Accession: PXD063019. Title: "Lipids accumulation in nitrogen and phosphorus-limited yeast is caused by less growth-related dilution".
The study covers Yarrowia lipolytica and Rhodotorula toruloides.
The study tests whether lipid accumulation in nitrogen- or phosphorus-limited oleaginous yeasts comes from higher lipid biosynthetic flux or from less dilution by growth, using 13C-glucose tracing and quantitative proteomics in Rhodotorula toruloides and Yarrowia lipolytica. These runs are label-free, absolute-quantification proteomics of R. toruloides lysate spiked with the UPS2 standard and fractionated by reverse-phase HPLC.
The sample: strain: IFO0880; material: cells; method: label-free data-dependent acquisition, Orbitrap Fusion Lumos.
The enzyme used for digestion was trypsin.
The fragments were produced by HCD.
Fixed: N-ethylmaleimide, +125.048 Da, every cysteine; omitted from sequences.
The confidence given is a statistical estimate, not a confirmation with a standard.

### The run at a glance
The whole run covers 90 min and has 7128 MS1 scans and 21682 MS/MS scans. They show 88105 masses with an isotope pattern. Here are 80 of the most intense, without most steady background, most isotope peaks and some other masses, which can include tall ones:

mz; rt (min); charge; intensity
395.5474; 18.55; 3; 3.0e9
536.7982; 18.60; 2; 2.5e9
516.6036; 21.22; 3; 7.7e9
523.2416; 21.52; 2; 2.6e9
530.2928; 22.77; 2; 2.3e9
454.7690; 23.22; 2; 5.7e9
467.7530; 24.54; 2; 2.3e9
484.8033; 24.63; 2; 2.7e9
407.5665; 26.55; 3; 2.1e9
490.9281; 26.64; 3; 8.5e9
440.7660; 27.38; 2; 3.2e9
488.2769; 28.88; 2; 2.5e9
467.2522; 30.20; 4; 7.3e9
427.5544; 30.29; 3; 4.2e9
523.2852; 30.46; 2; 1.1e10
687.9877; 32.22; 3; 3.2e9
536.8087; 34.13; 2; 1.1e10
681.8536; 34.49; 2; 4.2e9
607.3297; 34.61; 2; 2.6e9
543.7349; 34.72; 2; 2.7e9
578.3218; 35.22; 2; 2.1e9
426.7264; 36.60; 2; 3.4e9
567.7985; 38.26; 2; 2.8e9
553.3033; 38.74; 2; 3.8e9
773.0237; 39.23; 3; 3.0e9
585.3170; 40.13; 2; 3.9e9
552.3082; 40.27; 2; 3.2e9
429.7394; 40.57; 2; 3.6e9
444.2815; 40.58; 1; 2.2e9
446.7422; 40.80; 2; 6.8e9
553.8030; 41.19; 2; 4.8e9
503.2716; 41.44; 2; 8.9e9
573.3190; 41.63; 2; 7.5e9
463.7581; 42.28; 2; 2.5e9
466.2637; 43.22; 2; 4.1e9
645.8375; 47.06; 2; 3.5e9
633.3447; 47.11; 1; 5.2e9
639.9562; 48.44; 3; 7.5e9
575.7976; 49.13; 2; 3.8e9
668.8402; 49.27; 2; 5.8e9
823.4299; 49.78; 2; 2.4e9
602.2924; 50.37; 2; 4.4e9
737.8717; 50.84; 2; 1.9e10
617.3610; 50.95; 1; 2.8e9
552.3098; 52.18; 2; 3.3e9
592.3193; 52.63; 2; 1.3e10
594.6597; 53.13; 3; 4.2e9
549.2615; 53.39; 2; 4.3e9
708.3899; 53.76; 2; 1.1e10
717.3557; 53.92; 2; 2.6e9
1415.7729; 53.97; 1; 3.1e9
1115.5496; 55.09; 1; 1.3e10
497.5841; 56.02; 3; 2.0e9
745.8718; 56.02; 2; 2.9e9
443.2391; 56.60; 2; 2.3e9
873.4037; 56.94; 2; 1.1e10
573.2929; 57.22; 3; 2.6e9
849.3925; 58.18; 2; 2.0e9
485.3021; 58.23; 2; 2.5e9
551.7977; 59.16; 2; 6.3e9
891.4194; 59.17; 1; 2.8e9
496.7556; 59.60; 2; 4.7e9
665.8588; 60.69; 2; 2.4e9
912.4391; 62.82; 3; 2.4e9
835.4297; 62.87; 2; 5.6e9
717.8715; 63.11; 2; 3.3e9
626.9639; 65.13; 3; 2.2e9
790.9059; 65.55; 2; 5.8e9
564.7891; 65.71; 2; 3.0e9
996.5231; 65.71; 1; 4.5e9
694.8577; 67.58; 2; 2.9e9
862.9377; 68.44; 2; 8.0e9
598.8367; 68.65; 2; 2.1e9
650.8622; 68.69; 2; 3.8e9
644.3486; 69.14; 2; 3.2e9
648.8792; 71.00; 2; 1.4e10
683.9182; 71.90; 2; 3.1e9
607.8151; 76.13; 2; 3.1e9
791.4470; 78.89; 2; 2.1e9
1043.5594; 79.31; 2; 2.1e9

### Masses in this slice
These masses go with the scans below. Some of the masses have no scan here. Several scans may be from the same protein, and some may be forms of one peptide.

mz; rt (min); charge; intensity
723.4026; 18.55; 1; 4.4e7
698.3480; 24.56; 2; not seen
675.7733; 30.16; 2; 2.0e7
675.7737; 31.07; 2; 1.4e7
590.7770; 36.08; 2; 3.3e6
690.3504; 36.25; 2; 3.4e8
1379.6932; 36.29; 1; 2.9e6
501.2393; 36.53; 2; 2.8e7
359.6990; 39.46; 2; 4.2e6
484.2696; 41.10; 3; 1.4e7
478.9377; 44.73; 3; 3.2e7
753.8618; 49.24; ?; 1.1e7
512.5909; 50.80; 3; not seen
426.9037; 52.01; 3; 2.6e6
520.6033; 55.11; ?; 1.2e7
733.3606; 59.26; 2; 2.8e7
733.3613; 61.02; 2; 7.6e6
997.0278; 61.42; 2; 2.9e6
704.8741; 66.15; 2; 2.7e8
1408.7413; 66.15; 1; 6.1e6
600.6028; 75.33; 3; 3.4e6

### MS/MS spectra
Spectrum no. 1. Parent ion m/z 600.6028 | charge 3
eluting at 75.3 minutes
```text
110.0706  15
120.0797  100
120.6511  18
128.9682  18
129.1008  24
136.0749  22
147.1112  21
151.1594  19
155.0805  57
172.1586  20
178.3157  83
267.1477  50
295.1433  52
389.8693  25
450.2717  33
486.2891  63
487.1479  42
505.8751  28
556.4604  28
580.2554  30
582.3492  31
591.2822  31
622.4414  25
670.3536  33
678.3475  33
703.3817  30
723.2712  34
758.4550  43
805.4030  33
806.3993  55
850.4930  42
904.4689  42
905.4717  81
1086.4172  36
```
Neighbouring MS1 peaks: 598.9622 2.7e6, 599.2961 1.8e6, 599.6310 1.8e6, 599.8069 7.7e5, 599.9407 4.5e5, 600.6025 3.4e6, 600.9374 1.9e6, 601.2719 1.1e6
Assignment: no confident match

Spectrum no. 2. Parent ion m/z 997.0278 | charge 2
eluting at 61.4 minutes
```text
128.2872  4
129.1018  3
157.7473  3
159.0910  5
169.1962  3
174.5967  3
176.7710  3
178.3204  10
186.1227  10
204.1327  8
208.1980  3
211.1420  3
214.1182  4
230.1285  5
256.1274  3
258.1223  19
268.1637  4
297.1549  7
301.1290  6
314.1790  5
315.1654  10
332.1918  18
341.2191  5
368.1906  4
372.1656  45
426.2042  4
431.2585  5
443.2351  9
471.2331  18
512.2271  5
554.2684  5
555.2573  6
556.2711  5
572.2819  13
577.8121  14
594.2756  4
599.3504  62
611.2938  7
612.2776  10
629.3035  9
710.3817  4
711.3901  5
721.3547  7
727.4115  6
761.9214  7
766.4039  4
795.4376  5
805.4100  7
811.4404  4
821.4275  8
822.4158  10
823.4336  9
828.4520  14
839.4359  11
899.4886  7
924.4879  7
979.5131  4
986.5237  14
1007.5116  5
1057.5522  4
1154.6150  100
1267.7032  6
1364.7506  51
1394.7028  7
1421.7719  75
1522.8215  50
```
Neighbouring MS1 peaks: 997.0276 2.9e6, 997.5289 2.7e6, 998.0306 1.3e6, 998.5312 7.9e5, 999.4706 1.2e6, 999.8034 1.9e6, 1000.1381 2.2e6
Assignment: AWNVTGPLPASATQPAVQGK (confidence 99%)
Peak identities: {"204.1327": "y2", "332.1918": "y3", "431.2585": "y4", "599.3504": "y6", "727.4115": "y7", "828.4520": "y8", "899.4886": "y9", "986.5237": "y10", "1057.5522": "y11", "1154.6150": "y12", "577.8121": "y12++", "1267.7032": "y13", "1364.7506": "y14", "1421.7719": "y15", "711.3901": "y15++", "1522.8215": "y16", "761.9214": "y16++", "811.4404": "y17++", "258.1223": "b2", "372.1656": "b3", "471.2331": "b4", "572.2819": "b5", "629.3035": "b6", "839.4359": "b8", "1394.7028": "b14", "129.1018": "y1-H2O", "186.1227": "y2-H2O", "314.1790": "y3-H2O", "315.1654": "y3-NH3", "710.3817": "y7-NH3", "554.2684": "b5-H2O", "555.2573": "b5-NH3", "611.2938": "b6-H2O", "612.2776": "b6-NH3", "821.4275": "b8-H2O", "822.4158": "b8-NH3", "230.1285": "a2", "211.1420": "PL internal", "214.1182": "NV internal", "256.1274": "TGP internal", "268.1637": "GPL internal", "297.1549": "QPA internal", "301.1290": "WN internal", "556.2711": "PASATQ internal", "159.0910": "imm(W)"}

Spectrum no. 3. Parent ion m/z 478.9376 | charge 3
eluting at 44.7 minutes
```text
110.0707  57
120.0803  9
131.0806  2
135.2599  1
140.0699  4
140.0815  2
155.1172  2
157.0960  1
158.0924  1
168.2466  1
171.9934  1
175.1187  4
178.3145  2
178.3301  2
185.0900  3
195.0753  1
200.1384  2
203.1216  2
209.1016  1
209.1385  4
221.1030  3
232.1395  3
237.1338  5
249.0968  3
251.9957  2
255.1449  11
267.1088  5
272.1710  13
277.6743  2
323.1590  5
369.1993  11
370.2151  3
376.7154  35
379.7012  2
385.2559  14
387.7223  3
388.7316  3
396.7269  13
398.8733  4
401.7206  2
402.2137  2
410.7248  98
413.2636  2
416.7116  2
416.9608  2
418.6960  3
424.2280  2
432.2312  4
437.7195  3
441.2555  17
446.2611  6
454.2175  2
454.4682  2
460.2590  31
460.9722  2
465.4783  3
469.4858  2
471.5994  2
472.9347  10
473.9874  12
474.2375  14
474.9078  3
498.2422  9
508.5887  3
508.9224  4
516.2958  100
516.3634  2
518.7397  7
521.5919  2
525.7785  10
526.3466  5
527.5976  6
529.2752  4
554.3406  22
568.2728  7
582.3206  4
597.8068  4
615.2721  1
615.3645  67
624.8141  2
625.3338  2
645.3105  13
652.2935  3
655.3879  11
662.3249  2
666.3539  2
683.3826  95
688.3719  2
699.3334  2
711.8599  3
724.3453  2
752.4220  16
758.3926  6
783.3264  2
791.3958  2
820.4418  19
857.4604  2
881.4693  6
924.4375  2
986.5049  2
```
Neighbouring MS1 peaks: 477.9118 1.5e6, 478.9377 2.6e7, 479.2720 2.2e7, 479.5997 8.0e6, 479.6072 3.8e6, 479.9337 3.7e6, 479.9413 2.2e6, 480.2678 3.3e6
Assignment: RVNALEHVMIPR (confidence 99%)
Peak identities: {"175.1187": "y1", "272.1710": "y2", "385.2559": "y3", "516.2958": "y4", "615.3645": "y5", "752.4220": "y6", "376.7154": "y6++", "881.4693": "y7", "370.2151": "b3", "441.2555": "b4", "554.3406": "b5", "277.6743": "b5++", "683.3826": "b6", "820.4418": "b7", "410.7248": "b7++", "460.2590": "b8++", "525.7785": "b9++", "582.3206": "b10++", "158.0924": "y1-NH3", "255.1449": "y2-NH3", "432.2312": "y7-H2O++", "120.0803": "b2-NH3++", "424.2280": "b4-NH3", "666.3539": "b6-NH3", "401.7206": "b7-H2O++", "402.2137": "b7-NH3++", "413.2636": "a4", "526.3466": "a5", "655.3879": "a6", "472.9347": "prec-H2O+++", "209.1385": "HV-CO internal", "237.1338": "HV internal", "249.0968": "EH-H2O internal", "267.1088": "EH internal", "110.0707": "imm(H)"}

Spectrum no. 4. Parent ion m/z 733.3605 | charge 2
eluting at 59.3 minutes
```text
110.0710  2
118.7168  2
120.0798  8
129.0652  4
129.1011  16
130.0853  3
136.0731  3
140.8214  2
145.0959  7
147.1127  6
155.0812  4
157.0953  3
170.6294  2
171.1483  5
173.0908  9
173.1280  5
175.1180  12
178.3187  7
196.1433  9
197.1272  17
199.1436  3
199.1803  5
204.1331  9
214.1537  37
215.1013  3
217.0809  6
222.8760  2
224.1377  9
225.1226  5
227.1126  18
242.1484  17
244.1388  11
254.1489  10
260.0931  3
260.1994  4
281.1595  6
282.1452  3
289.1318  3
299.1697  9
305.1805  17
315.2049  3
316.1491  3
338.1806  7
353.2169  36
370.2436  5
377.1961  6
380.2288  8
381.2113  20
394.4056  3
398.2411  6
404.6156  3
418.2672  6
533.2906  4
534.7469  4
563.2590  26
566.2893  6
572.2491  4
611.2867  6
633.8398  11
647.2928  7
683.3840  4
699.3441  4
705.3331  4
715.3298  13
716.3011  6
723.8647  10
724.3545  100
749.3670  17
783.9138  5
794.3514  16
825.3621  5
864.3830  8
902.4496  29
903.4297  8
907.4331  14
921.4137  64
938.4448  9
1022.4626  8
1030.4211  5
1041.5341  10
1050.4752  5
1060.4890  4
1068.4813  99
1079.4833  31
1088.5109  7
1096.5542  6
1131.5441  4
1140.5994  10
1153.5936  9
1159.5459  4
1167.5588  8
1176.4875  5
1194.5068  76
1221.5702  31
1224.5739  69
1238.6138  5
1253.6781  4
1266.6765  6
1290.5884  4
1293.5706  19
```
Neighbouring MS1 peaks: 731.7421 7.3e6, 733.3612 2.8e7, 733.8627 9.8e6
Assignment: QIGVFGDSEDLTGK (confidence 99%)
Peak identities: {"147.1127": "y1", "204.1331": "y2", "305.1805": "y3", "418.2672": "y4", "533.2906": "y5", "749.3670": "y7", "864.3830": "y8", "921.4137": "y9", "1068.4813": "y10", "534.7469": "y10++", "1167.5588": "y11", "1224.5739": "y12", "242.1484": "b2", "299.1697": "b3", "398.2411": "b4", "129.1011": "y1-H2O", "130.0853": "y1-NH3", "1050.4752": "y10-H2O", "224.1377": "b2-H2O", "225.1226": "b2-NH3", "281.1595": "b3-H2O", "282.1452": "b3-NH3", "380.2288": "b4-H2O", "381.2113": "b4-NH3", "699.3441": "b7-H2O", "214.1537": "a2", "370.2436": "a4", "724.3545": "prec-H2O++", "157.0953": "GV internal", "217.0809": "SE internal", "120.0798": "imm(F)"}
Further peaks fit a co-eluting peptide: ATVDGDLCEVYR/2 at m/z 733.33, with b2 173.0908, y1 175.1180, y2 338.1806, y4 566.2893, y5 794.3514, y6 907.4331, y7 1022.4626, y8 1079.4833, y9 1194.5068, y10 1293.5706

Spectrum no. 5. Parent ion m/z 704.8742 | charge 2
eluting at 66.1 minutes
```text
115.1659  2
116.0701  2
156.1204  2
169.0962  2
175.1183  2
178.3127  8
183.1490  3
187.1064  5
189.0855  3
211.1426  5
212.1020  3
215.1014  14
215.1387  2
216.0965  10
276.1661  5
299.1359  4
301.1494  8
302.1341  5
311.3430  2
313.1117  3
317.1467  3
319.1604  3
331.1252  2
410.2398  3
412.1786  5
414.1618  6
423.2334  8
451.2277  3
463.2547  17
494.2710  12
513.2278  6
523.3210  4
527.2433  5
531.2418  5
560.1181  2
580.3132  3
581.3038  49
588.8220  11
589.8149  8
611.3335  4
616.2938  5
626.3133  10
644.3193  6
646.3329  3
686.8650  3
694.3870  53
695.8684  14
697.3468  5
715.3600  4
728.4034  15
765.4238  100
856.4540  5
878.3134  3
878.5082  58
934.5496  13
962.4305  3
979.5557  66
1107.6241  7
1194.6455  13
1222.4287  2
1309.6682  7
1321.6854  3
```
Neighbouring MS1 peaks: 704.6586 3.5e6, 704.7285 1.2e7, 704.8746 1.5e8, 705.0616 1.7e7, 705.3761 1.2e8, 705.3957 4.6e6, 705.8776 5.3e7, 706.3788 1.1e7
Assignment: VDSQTLALSAFTR (confidence 99%)
Peak identities: {"175.1183": "y1", "276.1661": "y2", "423.2334": "y3", "494.2710": "y4", "581.3038": "y5", "694.3870": "y6", "765.4238": "y7", "878.5082": "y8", "979.5557": "y9", "1194.6455": "y11", "1309.6682": "y12", "215.1014": "b2", "302.1341": "b3", "531.2418": "b5", "644.3193": "b6", "715.3600": "b7", "588.8220": "y11-H2O++", "646.3329": "y12-H2O++", "412.1786": "b4-H2O", "513.2278": "b5-H2O", "626.3133": "b6-H2O", "697.3468": "b7-H2O", "187.1064": "a2", "695.8684": "prec-H2O++", "215.1387": "TL internal", "216.0965": "SQ internal", "299.1359": "SQT-H2O internal", "313.1117": "DSQ-H2O internal", "317.1467": "SQT internal", "331.1252": "DSQ internal"}

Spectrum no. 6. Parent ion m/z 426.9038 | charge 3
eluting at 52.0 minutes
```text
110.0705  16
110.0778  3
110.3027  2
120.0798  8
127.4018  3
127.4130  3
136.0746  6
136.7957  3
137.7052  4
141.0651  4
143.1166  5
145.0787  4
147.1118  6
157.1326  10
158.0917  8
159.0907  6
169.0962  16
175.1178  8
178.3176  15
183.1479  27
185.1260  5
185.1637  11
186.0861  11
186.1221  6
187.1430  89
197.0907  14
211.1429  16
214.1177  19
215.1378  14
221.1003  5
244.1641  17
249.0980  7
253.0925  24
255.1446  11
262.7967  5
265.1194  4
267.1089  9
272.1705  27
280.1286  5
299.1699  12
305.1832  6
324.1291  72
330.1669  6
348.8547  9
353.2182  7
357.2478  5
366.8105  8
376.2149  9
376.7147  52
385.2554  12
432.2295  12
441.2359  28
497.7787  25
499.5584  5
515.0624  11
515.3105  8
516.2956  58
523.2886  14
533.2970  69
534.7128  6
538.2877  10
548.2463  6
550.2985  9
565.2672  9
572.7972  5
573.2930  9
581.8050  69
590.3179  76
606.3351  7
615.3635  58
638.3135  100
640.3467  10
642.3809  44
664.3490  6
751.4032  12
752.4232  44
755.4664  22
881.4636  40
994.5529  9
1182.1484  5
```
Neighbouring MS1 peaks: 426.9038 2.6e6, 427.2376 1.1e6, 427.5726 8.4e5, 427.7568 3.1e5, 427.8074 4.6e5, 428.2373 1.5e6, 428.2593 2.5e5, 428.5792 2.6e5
Compared with scan 3, this peptide measures about 156.10 Da lighter. Shared peaks include that scan's y1, y2, y3, y4, y5, y6, y6++ and y7. Moved by the same mass: scan 3's b3 to 214.1177 (b2 here).
Assignment: VNALEHVMIPR (confidence 99%)
Peak identities: {"175.1178": "y1", "272.1705": "y2", "385.2554": "y3", "516.2956": "y4", "615.3635": "y5", "752.4232": "y6", "376.7147": "y6++", "881.4636": "y7", "441.2359": "y7++", "994.5529": "y8", "497.7787": "y8++", "533.2970": "y9++", "590.3179": "y10++", "214.1177": "b2", "158.0917": "y1-NH3", "255.1446": "y2-NH3", "432.2295": "y7-H2O++", "581.8050": "y10-NH3++", "197.0907": "b2-NH3", "186.1221": "a2", "183.1479": "IP-CO internal", "186.0861": "NA internal", "211.1429": "IP internal", "249.0980": "EH-H2O internal", "267.1089": "EH internal", "299.1699": "NAL internal", "110.0705": "imm(H)"}

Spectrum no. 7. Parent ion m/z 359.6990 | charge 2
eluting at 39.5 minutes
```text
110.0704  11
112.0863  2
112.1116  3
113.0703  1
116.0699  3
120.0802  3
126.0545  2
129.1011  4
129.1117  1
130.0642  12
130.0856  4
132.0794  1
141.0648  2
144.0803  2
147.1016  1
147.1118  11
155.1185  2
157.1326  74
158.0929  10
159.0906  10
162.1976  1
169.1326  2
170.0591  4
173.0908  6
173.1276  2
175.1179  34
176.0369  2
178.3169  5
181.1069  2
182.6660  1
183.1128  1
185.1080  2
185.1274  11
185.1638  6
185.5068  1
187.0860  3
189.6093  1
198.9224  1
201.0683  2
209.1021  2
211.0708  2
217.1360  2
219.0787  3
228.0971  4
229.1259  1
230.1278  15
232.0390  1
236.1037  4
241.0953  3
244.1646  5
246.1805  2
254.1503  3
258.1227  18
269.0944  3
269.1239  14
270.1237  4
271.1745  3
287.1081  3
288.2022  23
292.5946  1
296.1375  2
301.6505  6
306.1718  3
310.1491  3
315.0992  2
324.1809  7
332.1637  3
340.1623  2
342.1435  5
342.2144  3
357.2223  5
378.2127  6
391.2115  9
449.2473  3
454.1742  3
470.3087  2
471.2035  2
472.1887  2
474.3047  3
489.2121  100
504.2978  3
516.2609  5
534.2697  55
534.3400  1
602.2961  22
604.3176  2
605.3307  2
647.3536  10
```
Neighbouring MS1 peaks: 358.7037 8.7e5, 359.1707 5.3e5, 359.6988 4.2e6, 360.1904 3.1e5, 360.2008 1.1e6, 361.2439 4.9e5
Assignment: unidentified

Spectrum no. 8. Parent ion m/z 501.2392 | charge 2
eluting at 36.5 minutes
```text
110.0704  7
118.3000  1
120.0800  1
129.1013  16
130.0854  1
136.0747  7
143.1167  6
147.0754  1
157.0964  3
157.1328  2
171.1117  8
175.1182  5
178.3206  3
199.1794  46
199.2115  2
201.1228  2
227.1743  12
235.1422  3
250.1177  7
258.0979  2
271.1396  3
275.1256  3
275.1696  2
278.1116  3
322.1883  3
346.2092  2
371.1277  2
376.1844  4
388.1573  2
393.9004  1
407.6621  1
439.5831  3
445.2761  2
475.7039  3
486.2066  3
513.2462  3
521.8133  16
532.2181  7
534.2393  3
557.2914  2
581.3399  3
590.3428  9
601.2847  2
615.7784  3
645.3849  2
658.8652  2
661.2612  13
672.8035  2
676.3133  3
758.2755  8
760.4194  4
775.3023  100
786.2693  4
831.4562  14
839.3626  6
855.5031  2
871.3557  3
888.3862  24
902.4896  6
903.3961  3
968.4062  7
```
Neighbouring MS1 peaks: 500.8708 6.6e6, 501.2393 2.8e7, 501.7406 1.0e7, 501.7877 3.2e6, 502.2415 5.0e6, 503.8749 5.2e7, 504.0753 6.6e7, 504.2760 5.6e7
Assignment: LLNECER (confidence 99%)
Peak identities: {"175.1182": "y1", "532.2181": "y3", "661.2612": "y4", "775.3023": "y5", "388.1573": "y5++", "888.3862": "y6", "227.1743": "b2", "758.2755": "y5-NH3", "871.3557": "y6-NH3", "199.1794": "a2"}

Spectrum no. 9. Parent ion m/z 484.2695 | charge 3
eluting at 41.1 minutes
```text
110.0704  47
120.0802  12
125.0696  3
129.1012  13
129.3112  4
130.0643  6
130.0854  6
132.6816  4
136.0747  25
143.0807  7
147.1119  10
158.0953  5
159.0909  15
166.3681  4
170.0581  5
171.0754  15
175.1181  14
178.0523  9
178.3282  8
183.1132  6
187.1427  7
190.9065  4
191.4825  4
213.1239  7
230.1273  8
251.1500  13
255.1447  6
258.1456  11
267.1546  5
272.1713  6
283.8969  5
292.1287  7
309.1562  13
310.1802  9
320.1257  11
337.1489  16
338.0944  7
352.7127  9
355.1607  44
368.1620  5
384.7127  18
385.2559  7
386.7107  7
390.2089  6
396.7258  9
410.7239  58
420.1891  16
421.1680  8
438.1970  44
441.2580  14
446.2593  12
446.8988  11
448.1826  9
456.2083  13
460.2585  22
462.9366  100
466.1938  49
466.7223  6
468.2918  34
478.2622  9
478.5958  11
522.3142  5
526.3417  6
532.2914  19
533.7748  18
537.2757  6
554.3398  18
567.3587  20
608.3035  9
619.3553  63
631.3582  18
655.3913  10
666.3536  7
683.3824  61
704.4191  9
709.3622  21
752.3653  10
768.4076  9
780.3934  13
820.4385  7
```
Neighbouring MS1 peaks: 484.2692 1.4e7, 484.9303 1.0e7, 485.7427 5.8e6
Relative to scan 3, this peptide measures about 16.00 Da heavier. The peaks in common include scan 3's b5, b6, b7, b7++, b8++, y1, y2 and y3. Shifted by that mass, divided by the ion's charge: scan 3's b9++ to 533.7748, y4 to 532.2914, y5 to 631.3582, y6++ to 384.7127.
Assignment: RVNALEHVM(+15.99)IPR (confidence 99%)
Peak identities: {"175.1181": "y1", "272.1713": "y2", "385.2559": "y3", "532.2914": "y4", "631.3582": "y5", "384.7127": "y6++", "441.2580": "b4", "554.3398": "b5", "683.3824": "b6", "820.4385": "b7", "410.7239": "b7++", "460.2585": "b8++", "533.7748": "b9++", "255.1447": "y2-NH3", "468.2918": "y4-CH4SO", "567.3587": "y5-CH4SO", "704.4191": "y6-CH4SO", "352.7127": "y6-CH4SO++", "120.0802": "b2-NH3++", "666.3536": "b6-NH3", "526.3417": "a5", "655.3913": "a6", "462.9366": "prec-CH4SO+++", "478.2622": "prec-H2O+++", "478.5958": "prec-NH3+++", "110.0704": "imm(H)"}

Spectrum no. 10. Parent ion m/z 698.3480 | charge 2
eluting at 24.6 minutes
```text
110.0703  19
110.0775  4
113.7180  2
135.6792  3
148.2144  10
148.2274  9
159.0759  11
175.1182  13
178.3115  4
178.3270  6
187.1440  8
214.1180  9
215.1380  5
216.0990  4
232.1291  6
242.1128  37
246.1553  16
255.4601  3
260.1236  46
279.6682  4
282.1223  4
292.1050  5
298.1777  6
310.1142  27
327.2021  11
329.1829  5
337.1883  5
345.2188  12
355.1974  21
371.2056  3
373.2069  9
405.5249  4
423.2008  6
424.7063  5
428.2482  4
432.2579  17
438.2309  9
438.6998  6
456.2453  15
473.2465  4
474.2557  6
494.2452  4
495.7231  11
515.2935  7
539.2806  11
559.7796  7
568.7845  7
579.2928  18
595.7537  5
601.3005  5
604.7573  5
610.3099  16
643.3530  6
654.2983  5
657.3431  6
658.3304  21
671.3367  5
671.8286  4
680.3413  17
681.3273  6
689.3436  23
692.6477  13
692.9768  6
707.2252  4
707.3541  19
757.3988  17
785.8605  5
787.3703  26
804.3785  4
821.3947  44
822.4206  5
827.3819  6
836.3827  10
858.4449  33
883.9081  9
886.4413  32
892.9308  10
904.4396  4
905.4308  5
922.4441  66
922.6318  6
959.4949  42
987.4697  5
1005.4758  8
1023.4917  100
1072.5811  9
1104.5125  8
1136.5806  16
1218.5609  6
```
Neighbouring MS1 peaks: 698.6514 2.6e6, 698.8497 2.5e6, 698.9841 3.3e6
Assignment: TGTLTTNQM(+15.99)SVAR (confidence 99%)
Peak identities: {"175.1182": "y1", "246.1553": "y2", "345.2188": "y3", "432.2579": "y4", "579.2928": "y5", "707.3541": "y6", "821.3947": "y7", "922.4441": "y8", "1023.4917": "y9", "1136.5806": "y10", "568.7845": "y10++", "159.0759": "b2", "260.1236": "b3", "373.2069": "b4", "474.2557": "b5", "689.3436": "b7", "515.2935": "y5-CH4SO", "643.3530": "y6-CH4SO", "757.3988": "y7-CH4SO", "804.3785": "y7-NH3", "858.4449": "y8-CH4SO", "904.4396": "y8-H2O", "905.4308": "y8-NH3", "959.4949": "y9-CH4SO", "1005.4758": "y9-H2O", "559.7796": "y10-H2O++", "610.3099": "y11-H2O++", "242.1128": "b3-H2O", "355.1974": "b4-H2O", "456.2453": "b5-H2O", "671.3367": "b7-H2O", "987.4697": "b10-CH4SO", "232.1291": "a3", "187.1440": "TL-CO internal", "215.1380": "TL internal", "216.0990": "TN internal"}

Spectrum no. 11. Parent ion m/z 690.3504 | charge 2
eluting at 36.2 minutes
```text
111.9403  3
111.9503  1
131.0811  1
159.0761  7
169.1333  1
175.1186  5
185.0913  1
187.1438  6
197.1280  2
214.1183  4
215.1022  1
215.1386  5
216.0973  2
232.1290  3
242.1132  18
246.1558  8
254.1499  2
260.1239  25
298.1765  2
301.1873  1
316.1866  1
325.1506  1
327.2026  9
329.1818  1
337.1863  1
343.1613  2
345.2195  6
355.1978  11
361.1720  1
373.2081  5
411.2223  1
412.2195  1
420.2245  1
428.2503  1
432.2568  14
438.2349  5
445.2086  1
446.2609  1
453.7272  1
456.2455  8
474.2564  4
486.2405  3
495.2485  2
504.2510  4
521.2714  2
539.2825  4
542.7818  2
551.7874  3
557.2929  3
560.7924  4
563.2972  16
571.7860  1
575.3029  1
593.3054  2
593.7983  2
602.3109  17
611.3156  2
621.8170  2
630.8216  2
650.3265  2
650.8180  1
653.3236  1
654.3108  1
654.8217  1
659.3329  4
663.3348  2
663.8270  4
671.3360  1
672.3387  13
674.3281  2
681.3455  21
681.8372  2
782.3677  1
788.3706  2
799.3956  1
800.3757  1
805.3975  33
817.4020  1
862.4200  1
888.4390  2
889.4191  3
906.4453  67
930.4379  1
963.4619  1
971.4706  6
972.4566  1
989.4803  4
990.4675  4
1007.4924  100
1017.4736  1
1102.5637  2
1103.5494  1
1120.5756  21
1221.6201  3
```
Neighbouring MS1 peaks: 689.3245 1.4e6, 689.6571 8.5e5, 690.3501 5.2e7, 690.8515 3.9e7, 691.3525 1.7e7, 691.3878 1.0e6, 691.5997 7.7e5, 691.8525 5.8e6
Against scan 10, the neutral mass is about 16.00 Da lighter. Recurring here: that scan's b2, b3, b4, b5, y1, y2 and y4. Moved by the same mass: that scan's y5 to 563.2972, y7 to 805.3975, y8 to 906.4453, y9 to 1007.4924, y10 to 1120.5756.
Assignment: TGTLTTNQMSVAR (confidence 99%)
Peak identities: {"175.1186": "y1", "246.1558": "y2", "432.2568": "y4", "563.2972": "y5", "805.3975": "y7", "906.4453": "y8", "453.7272": "y8++", "1007.4924": "y9", "504.2510": "y9++", "1120.5756": "y10", "560.7924": "y10++", "1221.6201": "y11", "611.3156": "y11++", "159.0761": "b2", "260.1239": "b3", "373.2081": "b4", "474.2564": "b5", "575.3029": "b6", "817.4020": "b8", "674.3281": "y6-NH3", "788.3706": "y7-NH3", "888.4390": "y8-H2O", "889.4191": "y8-NH3", "445.2086": "y8-NH3++", "989.4803": "y9-H2O", "990.4675": "y9-NH3", "495.2485": "y9-H2O++", "1102.5637": "y10-H2O", "1103.5494": "y10-NH3", "551.7874": "y10-H2O++", "602.3109": "y11-H2O++", "630.8216": "y12-H2O++", "242.1132": "b3-H2O", "355.1978": "b4-H2O", "456.2455": "b5-H2O", "557.2929": "b6-H2O", "671.3360": "b7-H2O", "799.3956": "b8-H2O", "800.3757": "b8-NH3", "930.4379": "b9-H2O", "1017.4736": "b10-H2O", "131.0811": "a2", "232.1290": "a3", "446.2609": "a5", "681.3455": "prec-H2O++", "681.8372": "prec-NH3++", "187.1438": "TL-CO internal", "197.1280": "TL-H2O internal", "215.1386": "TL internal", "216.0973": "TN internal", "298.1765": "TLT-H2O internal", "316.1866": "TLT internal"}

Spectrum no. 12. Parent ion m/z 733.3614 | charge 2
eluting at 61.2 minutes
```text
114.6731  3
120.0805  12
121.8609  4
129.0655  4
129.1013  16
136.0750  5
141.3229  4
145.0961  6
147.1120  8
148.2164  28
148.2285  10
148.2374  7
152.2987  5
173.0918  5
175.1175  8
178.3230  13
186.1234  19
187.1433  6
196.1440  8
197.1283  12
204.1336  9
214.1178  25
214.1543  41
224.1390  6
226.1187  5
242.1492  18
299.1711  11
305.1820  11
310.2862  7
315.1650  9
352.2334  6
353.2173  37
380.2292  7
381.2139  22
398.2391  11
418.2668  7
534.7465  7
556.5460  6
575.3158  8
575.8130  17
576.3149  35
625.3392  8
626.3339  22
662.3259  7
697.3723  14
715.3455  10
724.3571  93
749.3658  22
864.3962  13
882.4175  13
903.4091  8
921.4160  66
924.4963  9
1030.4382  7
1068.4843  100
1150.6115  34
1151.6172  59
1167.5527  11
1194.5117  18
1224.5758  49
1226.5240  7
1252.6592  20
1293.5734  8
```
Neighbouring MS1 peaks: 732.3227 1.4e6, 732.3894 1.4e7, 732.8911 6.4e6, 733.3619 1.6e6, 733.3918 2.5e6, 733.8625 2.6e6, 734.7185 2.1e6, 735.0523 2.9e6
Same precursor as scan 4, but 2 min later. The peaks in common include that scan's y4, y7, y8, y9, y10, y10++, y11 and y12.
Assignment: QIGVFGDSEDLTGK (confidence 99%)
Peak identities: {"147.1120": "y1", "204.1336": "y2", "305.1820": "y3", "418.2668": "y4", "749.3658": "y7", "864.3962": "y8", "921.4160": "y9", "1068.4843": "y10", "534.7465": "y10++", "1167.5527": "y11", "1224.5758": "y12", "242.1492": "b2", "299.1711": "b3", "398.2391": "b4", "129.1013": "y1-H2O", "186.1234": "y2-H2O", "903.4091": "y9-H2O", "224.1390": "b2-H2O", "380.2292": "b4-H2O", "381.2139": "b4-NH3", "1030.4382": "b10-H2O", "214.1543": "a2", "724.3571": "prec-H2O++", "120.0805": "imm(F)"}

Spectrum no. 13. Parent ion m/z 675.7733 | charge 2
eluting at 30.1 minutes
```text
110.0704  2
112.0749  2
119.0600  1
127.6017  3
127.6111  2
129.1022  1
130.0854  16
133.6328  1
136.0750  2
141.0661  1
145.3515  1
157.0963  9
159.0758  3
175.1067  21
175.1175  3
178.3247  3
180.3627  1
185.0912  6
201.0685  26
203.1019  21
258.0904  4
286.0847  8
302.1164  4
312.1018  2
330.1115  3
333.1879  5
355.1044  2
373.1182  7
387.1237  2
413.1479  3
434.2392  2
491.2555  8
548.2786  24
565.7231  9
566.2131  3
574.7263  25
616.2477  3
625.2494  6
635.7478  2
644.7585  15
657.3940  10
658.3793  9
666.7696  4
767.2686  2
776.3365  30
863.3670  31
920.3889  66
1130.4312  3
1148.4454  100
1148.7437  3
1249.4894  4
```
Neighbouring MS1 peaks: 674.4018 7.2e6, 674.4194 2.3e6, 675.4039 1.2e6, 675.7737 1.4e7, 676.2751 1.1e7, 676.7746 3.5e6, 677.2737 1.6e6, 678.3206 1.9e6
Assignment: TTCGSCGGTGTR (confidence 99%)
Peak identities: {"175.1175": "y1", "333.1879": "y3", "434.2392": "y4", "491.2555": "y5", "548.2786": "y6", "776.3365": "y7", "863.3670": "y8", "920.3889": "y9", "1148.4454": "y10", "574.7263": "y10++", "1249.4894": "y11", "625.2494": "y11++", "203.1019": "b2", "1130.4312": "y10-H2O", "565.7231": "y10-H2O++", "566.2131": "y10-NH3++", "616.2477": "y11-H2O++", "185.0912": "b2-H2O", "413.1479": "b3-H2O", "175.1067": "a2", "666.7696": "prec-H2O++", "141.0661": "GT-H2O internal", "159.0758": "GT internal", "258.0904": "CG-CO internal", "286.0847": "CG internal", "302.1164": "TC-CO internal", "312.1018": "TC-H2O internal", "330.1115": "TC internal", "355.1044": "CGS-H2O internal", "373.1182": "CGS internal"}

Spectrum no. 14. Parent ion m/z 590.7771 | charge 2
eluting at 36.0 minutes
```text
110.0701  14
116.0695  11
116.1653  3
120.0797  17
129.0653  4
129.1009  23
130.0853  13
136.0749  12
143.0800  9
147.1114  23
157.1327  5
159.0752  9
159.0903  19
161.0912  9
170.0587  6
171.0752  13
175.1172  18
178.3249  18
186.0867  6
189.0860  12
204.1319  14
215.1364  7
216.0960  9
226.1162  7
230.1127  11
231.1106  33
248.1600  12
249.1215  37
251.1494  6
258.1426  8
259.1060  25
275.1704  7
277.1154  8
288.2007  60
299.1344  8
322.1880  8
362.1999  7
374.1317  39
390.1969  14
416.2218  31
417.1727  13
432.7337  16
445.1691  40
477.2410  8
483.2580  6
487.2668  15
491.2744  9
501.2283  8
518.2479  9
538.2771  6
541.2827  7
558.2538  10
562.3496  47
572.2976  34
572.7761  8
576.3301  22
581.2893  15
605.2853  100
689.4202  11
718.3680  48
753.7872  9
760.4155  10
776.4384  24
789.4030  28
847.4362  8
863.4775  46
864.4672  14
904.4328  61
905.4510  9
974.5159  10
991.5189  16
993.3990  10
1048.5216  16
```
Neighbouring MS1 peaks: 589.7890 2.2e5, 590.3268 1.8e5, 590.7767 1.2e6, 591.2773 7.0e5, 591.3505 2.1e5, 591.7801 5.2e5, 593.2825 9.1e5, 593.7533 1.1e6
Assignment: EFDALSQQDK (confidence 98%)
Peak identities: {"147.1114": "y1", "390.1969": "y3", "518.2479": "y4", "605.2853": "y5", "718.3680": "y6", "789.4030": "y7", "904.4328": "y8", "277.1154": "b2", "129.1009": "y1-H2O", "130.0853": "y1-NH3", "501.2283": "y4-NH3", "259.1060": "b2-H2O", "374.1317": "b3-H2O", "445.1691": "b4-H2O", "558.2538": "b5-H2O", "249.1215": "a2", "120.0797": "imm(F)"}

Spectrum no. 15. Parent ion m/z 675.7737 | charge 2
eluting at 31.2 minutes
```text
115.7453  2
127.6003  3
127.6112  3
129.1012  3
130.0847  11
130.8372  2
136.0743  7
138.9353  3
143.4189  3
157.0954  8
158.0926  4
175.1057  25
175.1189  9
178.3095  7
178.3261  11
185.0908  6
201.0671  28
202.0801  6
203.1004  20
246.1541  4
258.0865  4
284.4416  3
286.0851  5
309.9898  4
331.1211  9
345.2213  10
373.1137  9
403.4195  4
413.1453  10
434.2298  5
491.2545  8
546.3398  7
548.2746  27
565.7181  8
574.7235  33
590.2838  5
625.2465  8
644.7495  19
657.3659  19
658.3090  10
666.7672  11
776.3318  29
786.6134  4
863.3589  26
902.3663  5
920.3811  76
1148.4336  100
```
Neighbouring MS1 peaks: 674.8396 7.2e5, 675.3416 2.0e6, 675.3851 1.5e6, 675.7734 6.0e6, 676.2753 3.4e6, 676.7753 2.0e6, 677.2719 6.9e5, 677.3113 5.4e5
Same precursor as scan 13. Shared peaks include scan 13's y5, y6, y7, y8, y9, y10, y10++ and y11++.
Assignment: TTCGSCGGTGTR (confidence 99%)
Peak identities: {"175.1189": "y1", "434.2298": "y4", "491.2545": "y5", "548.2746": "y6", "776.3318": "y7", "863.3589": "y8", "920.3811": "y9", "1148.4336": "y10", "574.7235": "y10++", "625.2465": "y11++", "203.1004": "b2", "158.0926": "y1-NH3", "902.3663": "y9-H2O", "565.7181": "y10-H2O++", "185.0908": "b2-H2O", "413.1453": "b3-H2O", "175.1057": "a2", "666.7672": "prec-H2O++", "258.0865": "CG-CO internal", "286.0851": "CG internal", "373.1137": "CGS internal"}

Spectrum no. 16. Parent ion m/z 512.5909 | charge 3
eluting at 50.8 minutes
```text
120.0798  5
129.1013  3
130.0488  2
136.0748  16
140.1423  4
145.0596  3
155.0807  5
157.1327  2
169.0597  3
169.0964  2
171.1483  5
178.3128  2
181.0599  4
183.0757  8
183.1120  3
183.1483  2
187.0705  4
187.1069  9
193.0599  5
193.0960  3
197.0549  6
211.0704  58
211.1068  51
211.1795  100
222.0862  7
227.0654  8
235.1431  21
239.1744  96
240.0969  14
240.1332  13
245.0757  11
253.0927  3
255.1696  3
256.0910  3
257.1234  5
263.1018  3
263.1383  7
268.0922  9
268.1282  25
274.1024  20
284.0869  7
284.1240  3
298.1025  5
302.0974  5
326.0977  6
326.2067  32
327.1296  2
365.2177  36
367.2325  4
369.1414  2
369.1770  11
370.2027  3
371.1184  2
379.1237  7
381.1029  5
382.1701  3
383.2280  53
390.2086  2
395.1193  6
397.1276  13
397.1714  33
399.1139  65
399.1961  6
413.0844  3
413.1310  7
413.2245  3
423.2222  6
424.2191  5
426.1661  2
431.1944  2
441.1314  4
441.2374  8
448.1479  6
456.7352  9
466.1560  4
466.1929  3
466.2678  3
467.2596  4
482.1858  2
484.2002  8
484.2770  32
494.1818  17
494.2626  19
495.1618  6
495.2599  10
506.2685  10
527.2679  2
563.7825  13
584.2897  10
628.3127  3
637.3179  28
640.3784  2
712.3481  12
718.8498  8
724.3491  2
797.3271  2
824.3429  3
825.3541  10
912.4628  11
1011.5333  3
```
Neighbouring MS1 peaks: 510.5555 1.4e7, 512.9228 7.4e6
Assignment: VYFDVSIQGHSAGR (confidence 90%)
Peak identities: {"390.2086": "y4", "527.2679": "y5", "584.2897": "y6", "712.3481": "y7", "912.4628": "y9", "456.7352": "y9++", "1011.5333": "y10", "506.2685": "y10++", "563.7825": "y11++", "637.3179": "y12++", "718.8498": "y13++", "263.1383": "b2", "628.3127": "y12-H2O++", "235.1431": "a2", "120.0798": "imm(F)", "136.0748": "imm(Y)"}

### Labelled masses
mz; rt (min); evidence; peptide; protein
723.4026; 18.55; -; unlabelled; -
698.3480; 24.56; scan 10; TGTLTTNQM(+15.99)SVAR; Calcium-transporting ATPase (A0A2T0A6F2)
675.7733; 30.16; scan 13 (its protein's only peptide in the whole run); TTCGSCGGTGTR; DnaJ homolog 1, mitochondrial (A0A0K3C5W8) (rests on one peptide)
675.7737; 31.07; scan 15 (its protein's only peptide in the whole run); TTCGSCGGTGTR; DnaJ homolog 1, mitochondrial (A0A0K3C5W8) (rests on one peptide)
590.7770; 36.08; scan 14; EFDALSQQDK; Calcium-transporting ATPase (A0A2T0A6F2)
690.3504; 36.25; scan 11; TGTLTTNQMSVAR; Calcium-transporting ATPase (A0A2T0A6F2)
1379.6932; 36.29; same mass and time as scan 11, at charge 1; TGTLTTNQMSVAR; Calcium-transporting ATPase (A0A2T0A6F2)
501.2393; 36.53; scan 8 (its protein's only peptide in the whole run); LLNECER; hydroxymethylglutaryl-CoA lyase (A0A511K8E9) (rests on one peptide)
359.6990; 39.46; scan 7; unlabelled; -
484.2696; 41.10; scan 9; RVNALEHVM(+15.99)IPR; ATP synthase subunit D-domain containing protein (A0A0K3CK91)
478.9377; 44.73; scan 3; RVNALEHVMIPR; ATP synthase subunit D-domain containing protein (A0A0K3CK91)
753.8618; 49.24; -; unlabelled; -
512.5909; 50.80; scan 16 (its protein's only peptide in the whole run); VYFDVSIQGHSAGR; peptidylprolyl isomerase (A0A0K3C6W1) (rests on one peptide)
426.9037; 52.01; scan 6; VNALEHVMIPR; ATP synthase subunit D-domain containing protein (A0A0K3CK91)
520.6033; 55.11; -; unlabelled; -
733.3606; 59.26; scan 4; QIGVFGDSEDLTGK; Calcium-transporting ATPase (A0A2T0A6F2)
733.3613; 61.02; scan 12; QIGVFGDSEDLTGK; Calcium-transporting ATPase (A0A2T0A6F2)
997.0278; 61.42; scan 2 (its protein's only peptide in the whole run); AWNVTGPLPASATQPAVQGK; Tyrosine aminotransferase (A0A2T0A5M2) (rests on one peptide)
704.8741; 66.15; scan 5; VDSQTLALSAFTR; Calcium-transporting ATPase (A0A2T0A6F2)
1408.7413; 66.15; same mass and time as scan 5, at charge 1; VDSQTLALSAFTR; Calcium-transporting ATPase (A0A2T0A6F2)
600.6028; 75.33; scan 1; unlabelled; -

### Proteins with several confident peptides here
- Scans 3, 6 and 9: 2 peptides of ATP synthase subunit D-domain containing protein (FGENESH: predicted gene_6.429, A0A0K3CK91). These scans cover residues 179-190 of its 280 residues.
- Scans 4, 5, 10, 11, 12 and 14: 4 peptides of Calcium-transporting ATPase (AAT19DRAFT_15156, A0A2T0A6F2). These scans cover residues 351-363, 396-408, 631-644 and 650-659 of its 994 residues.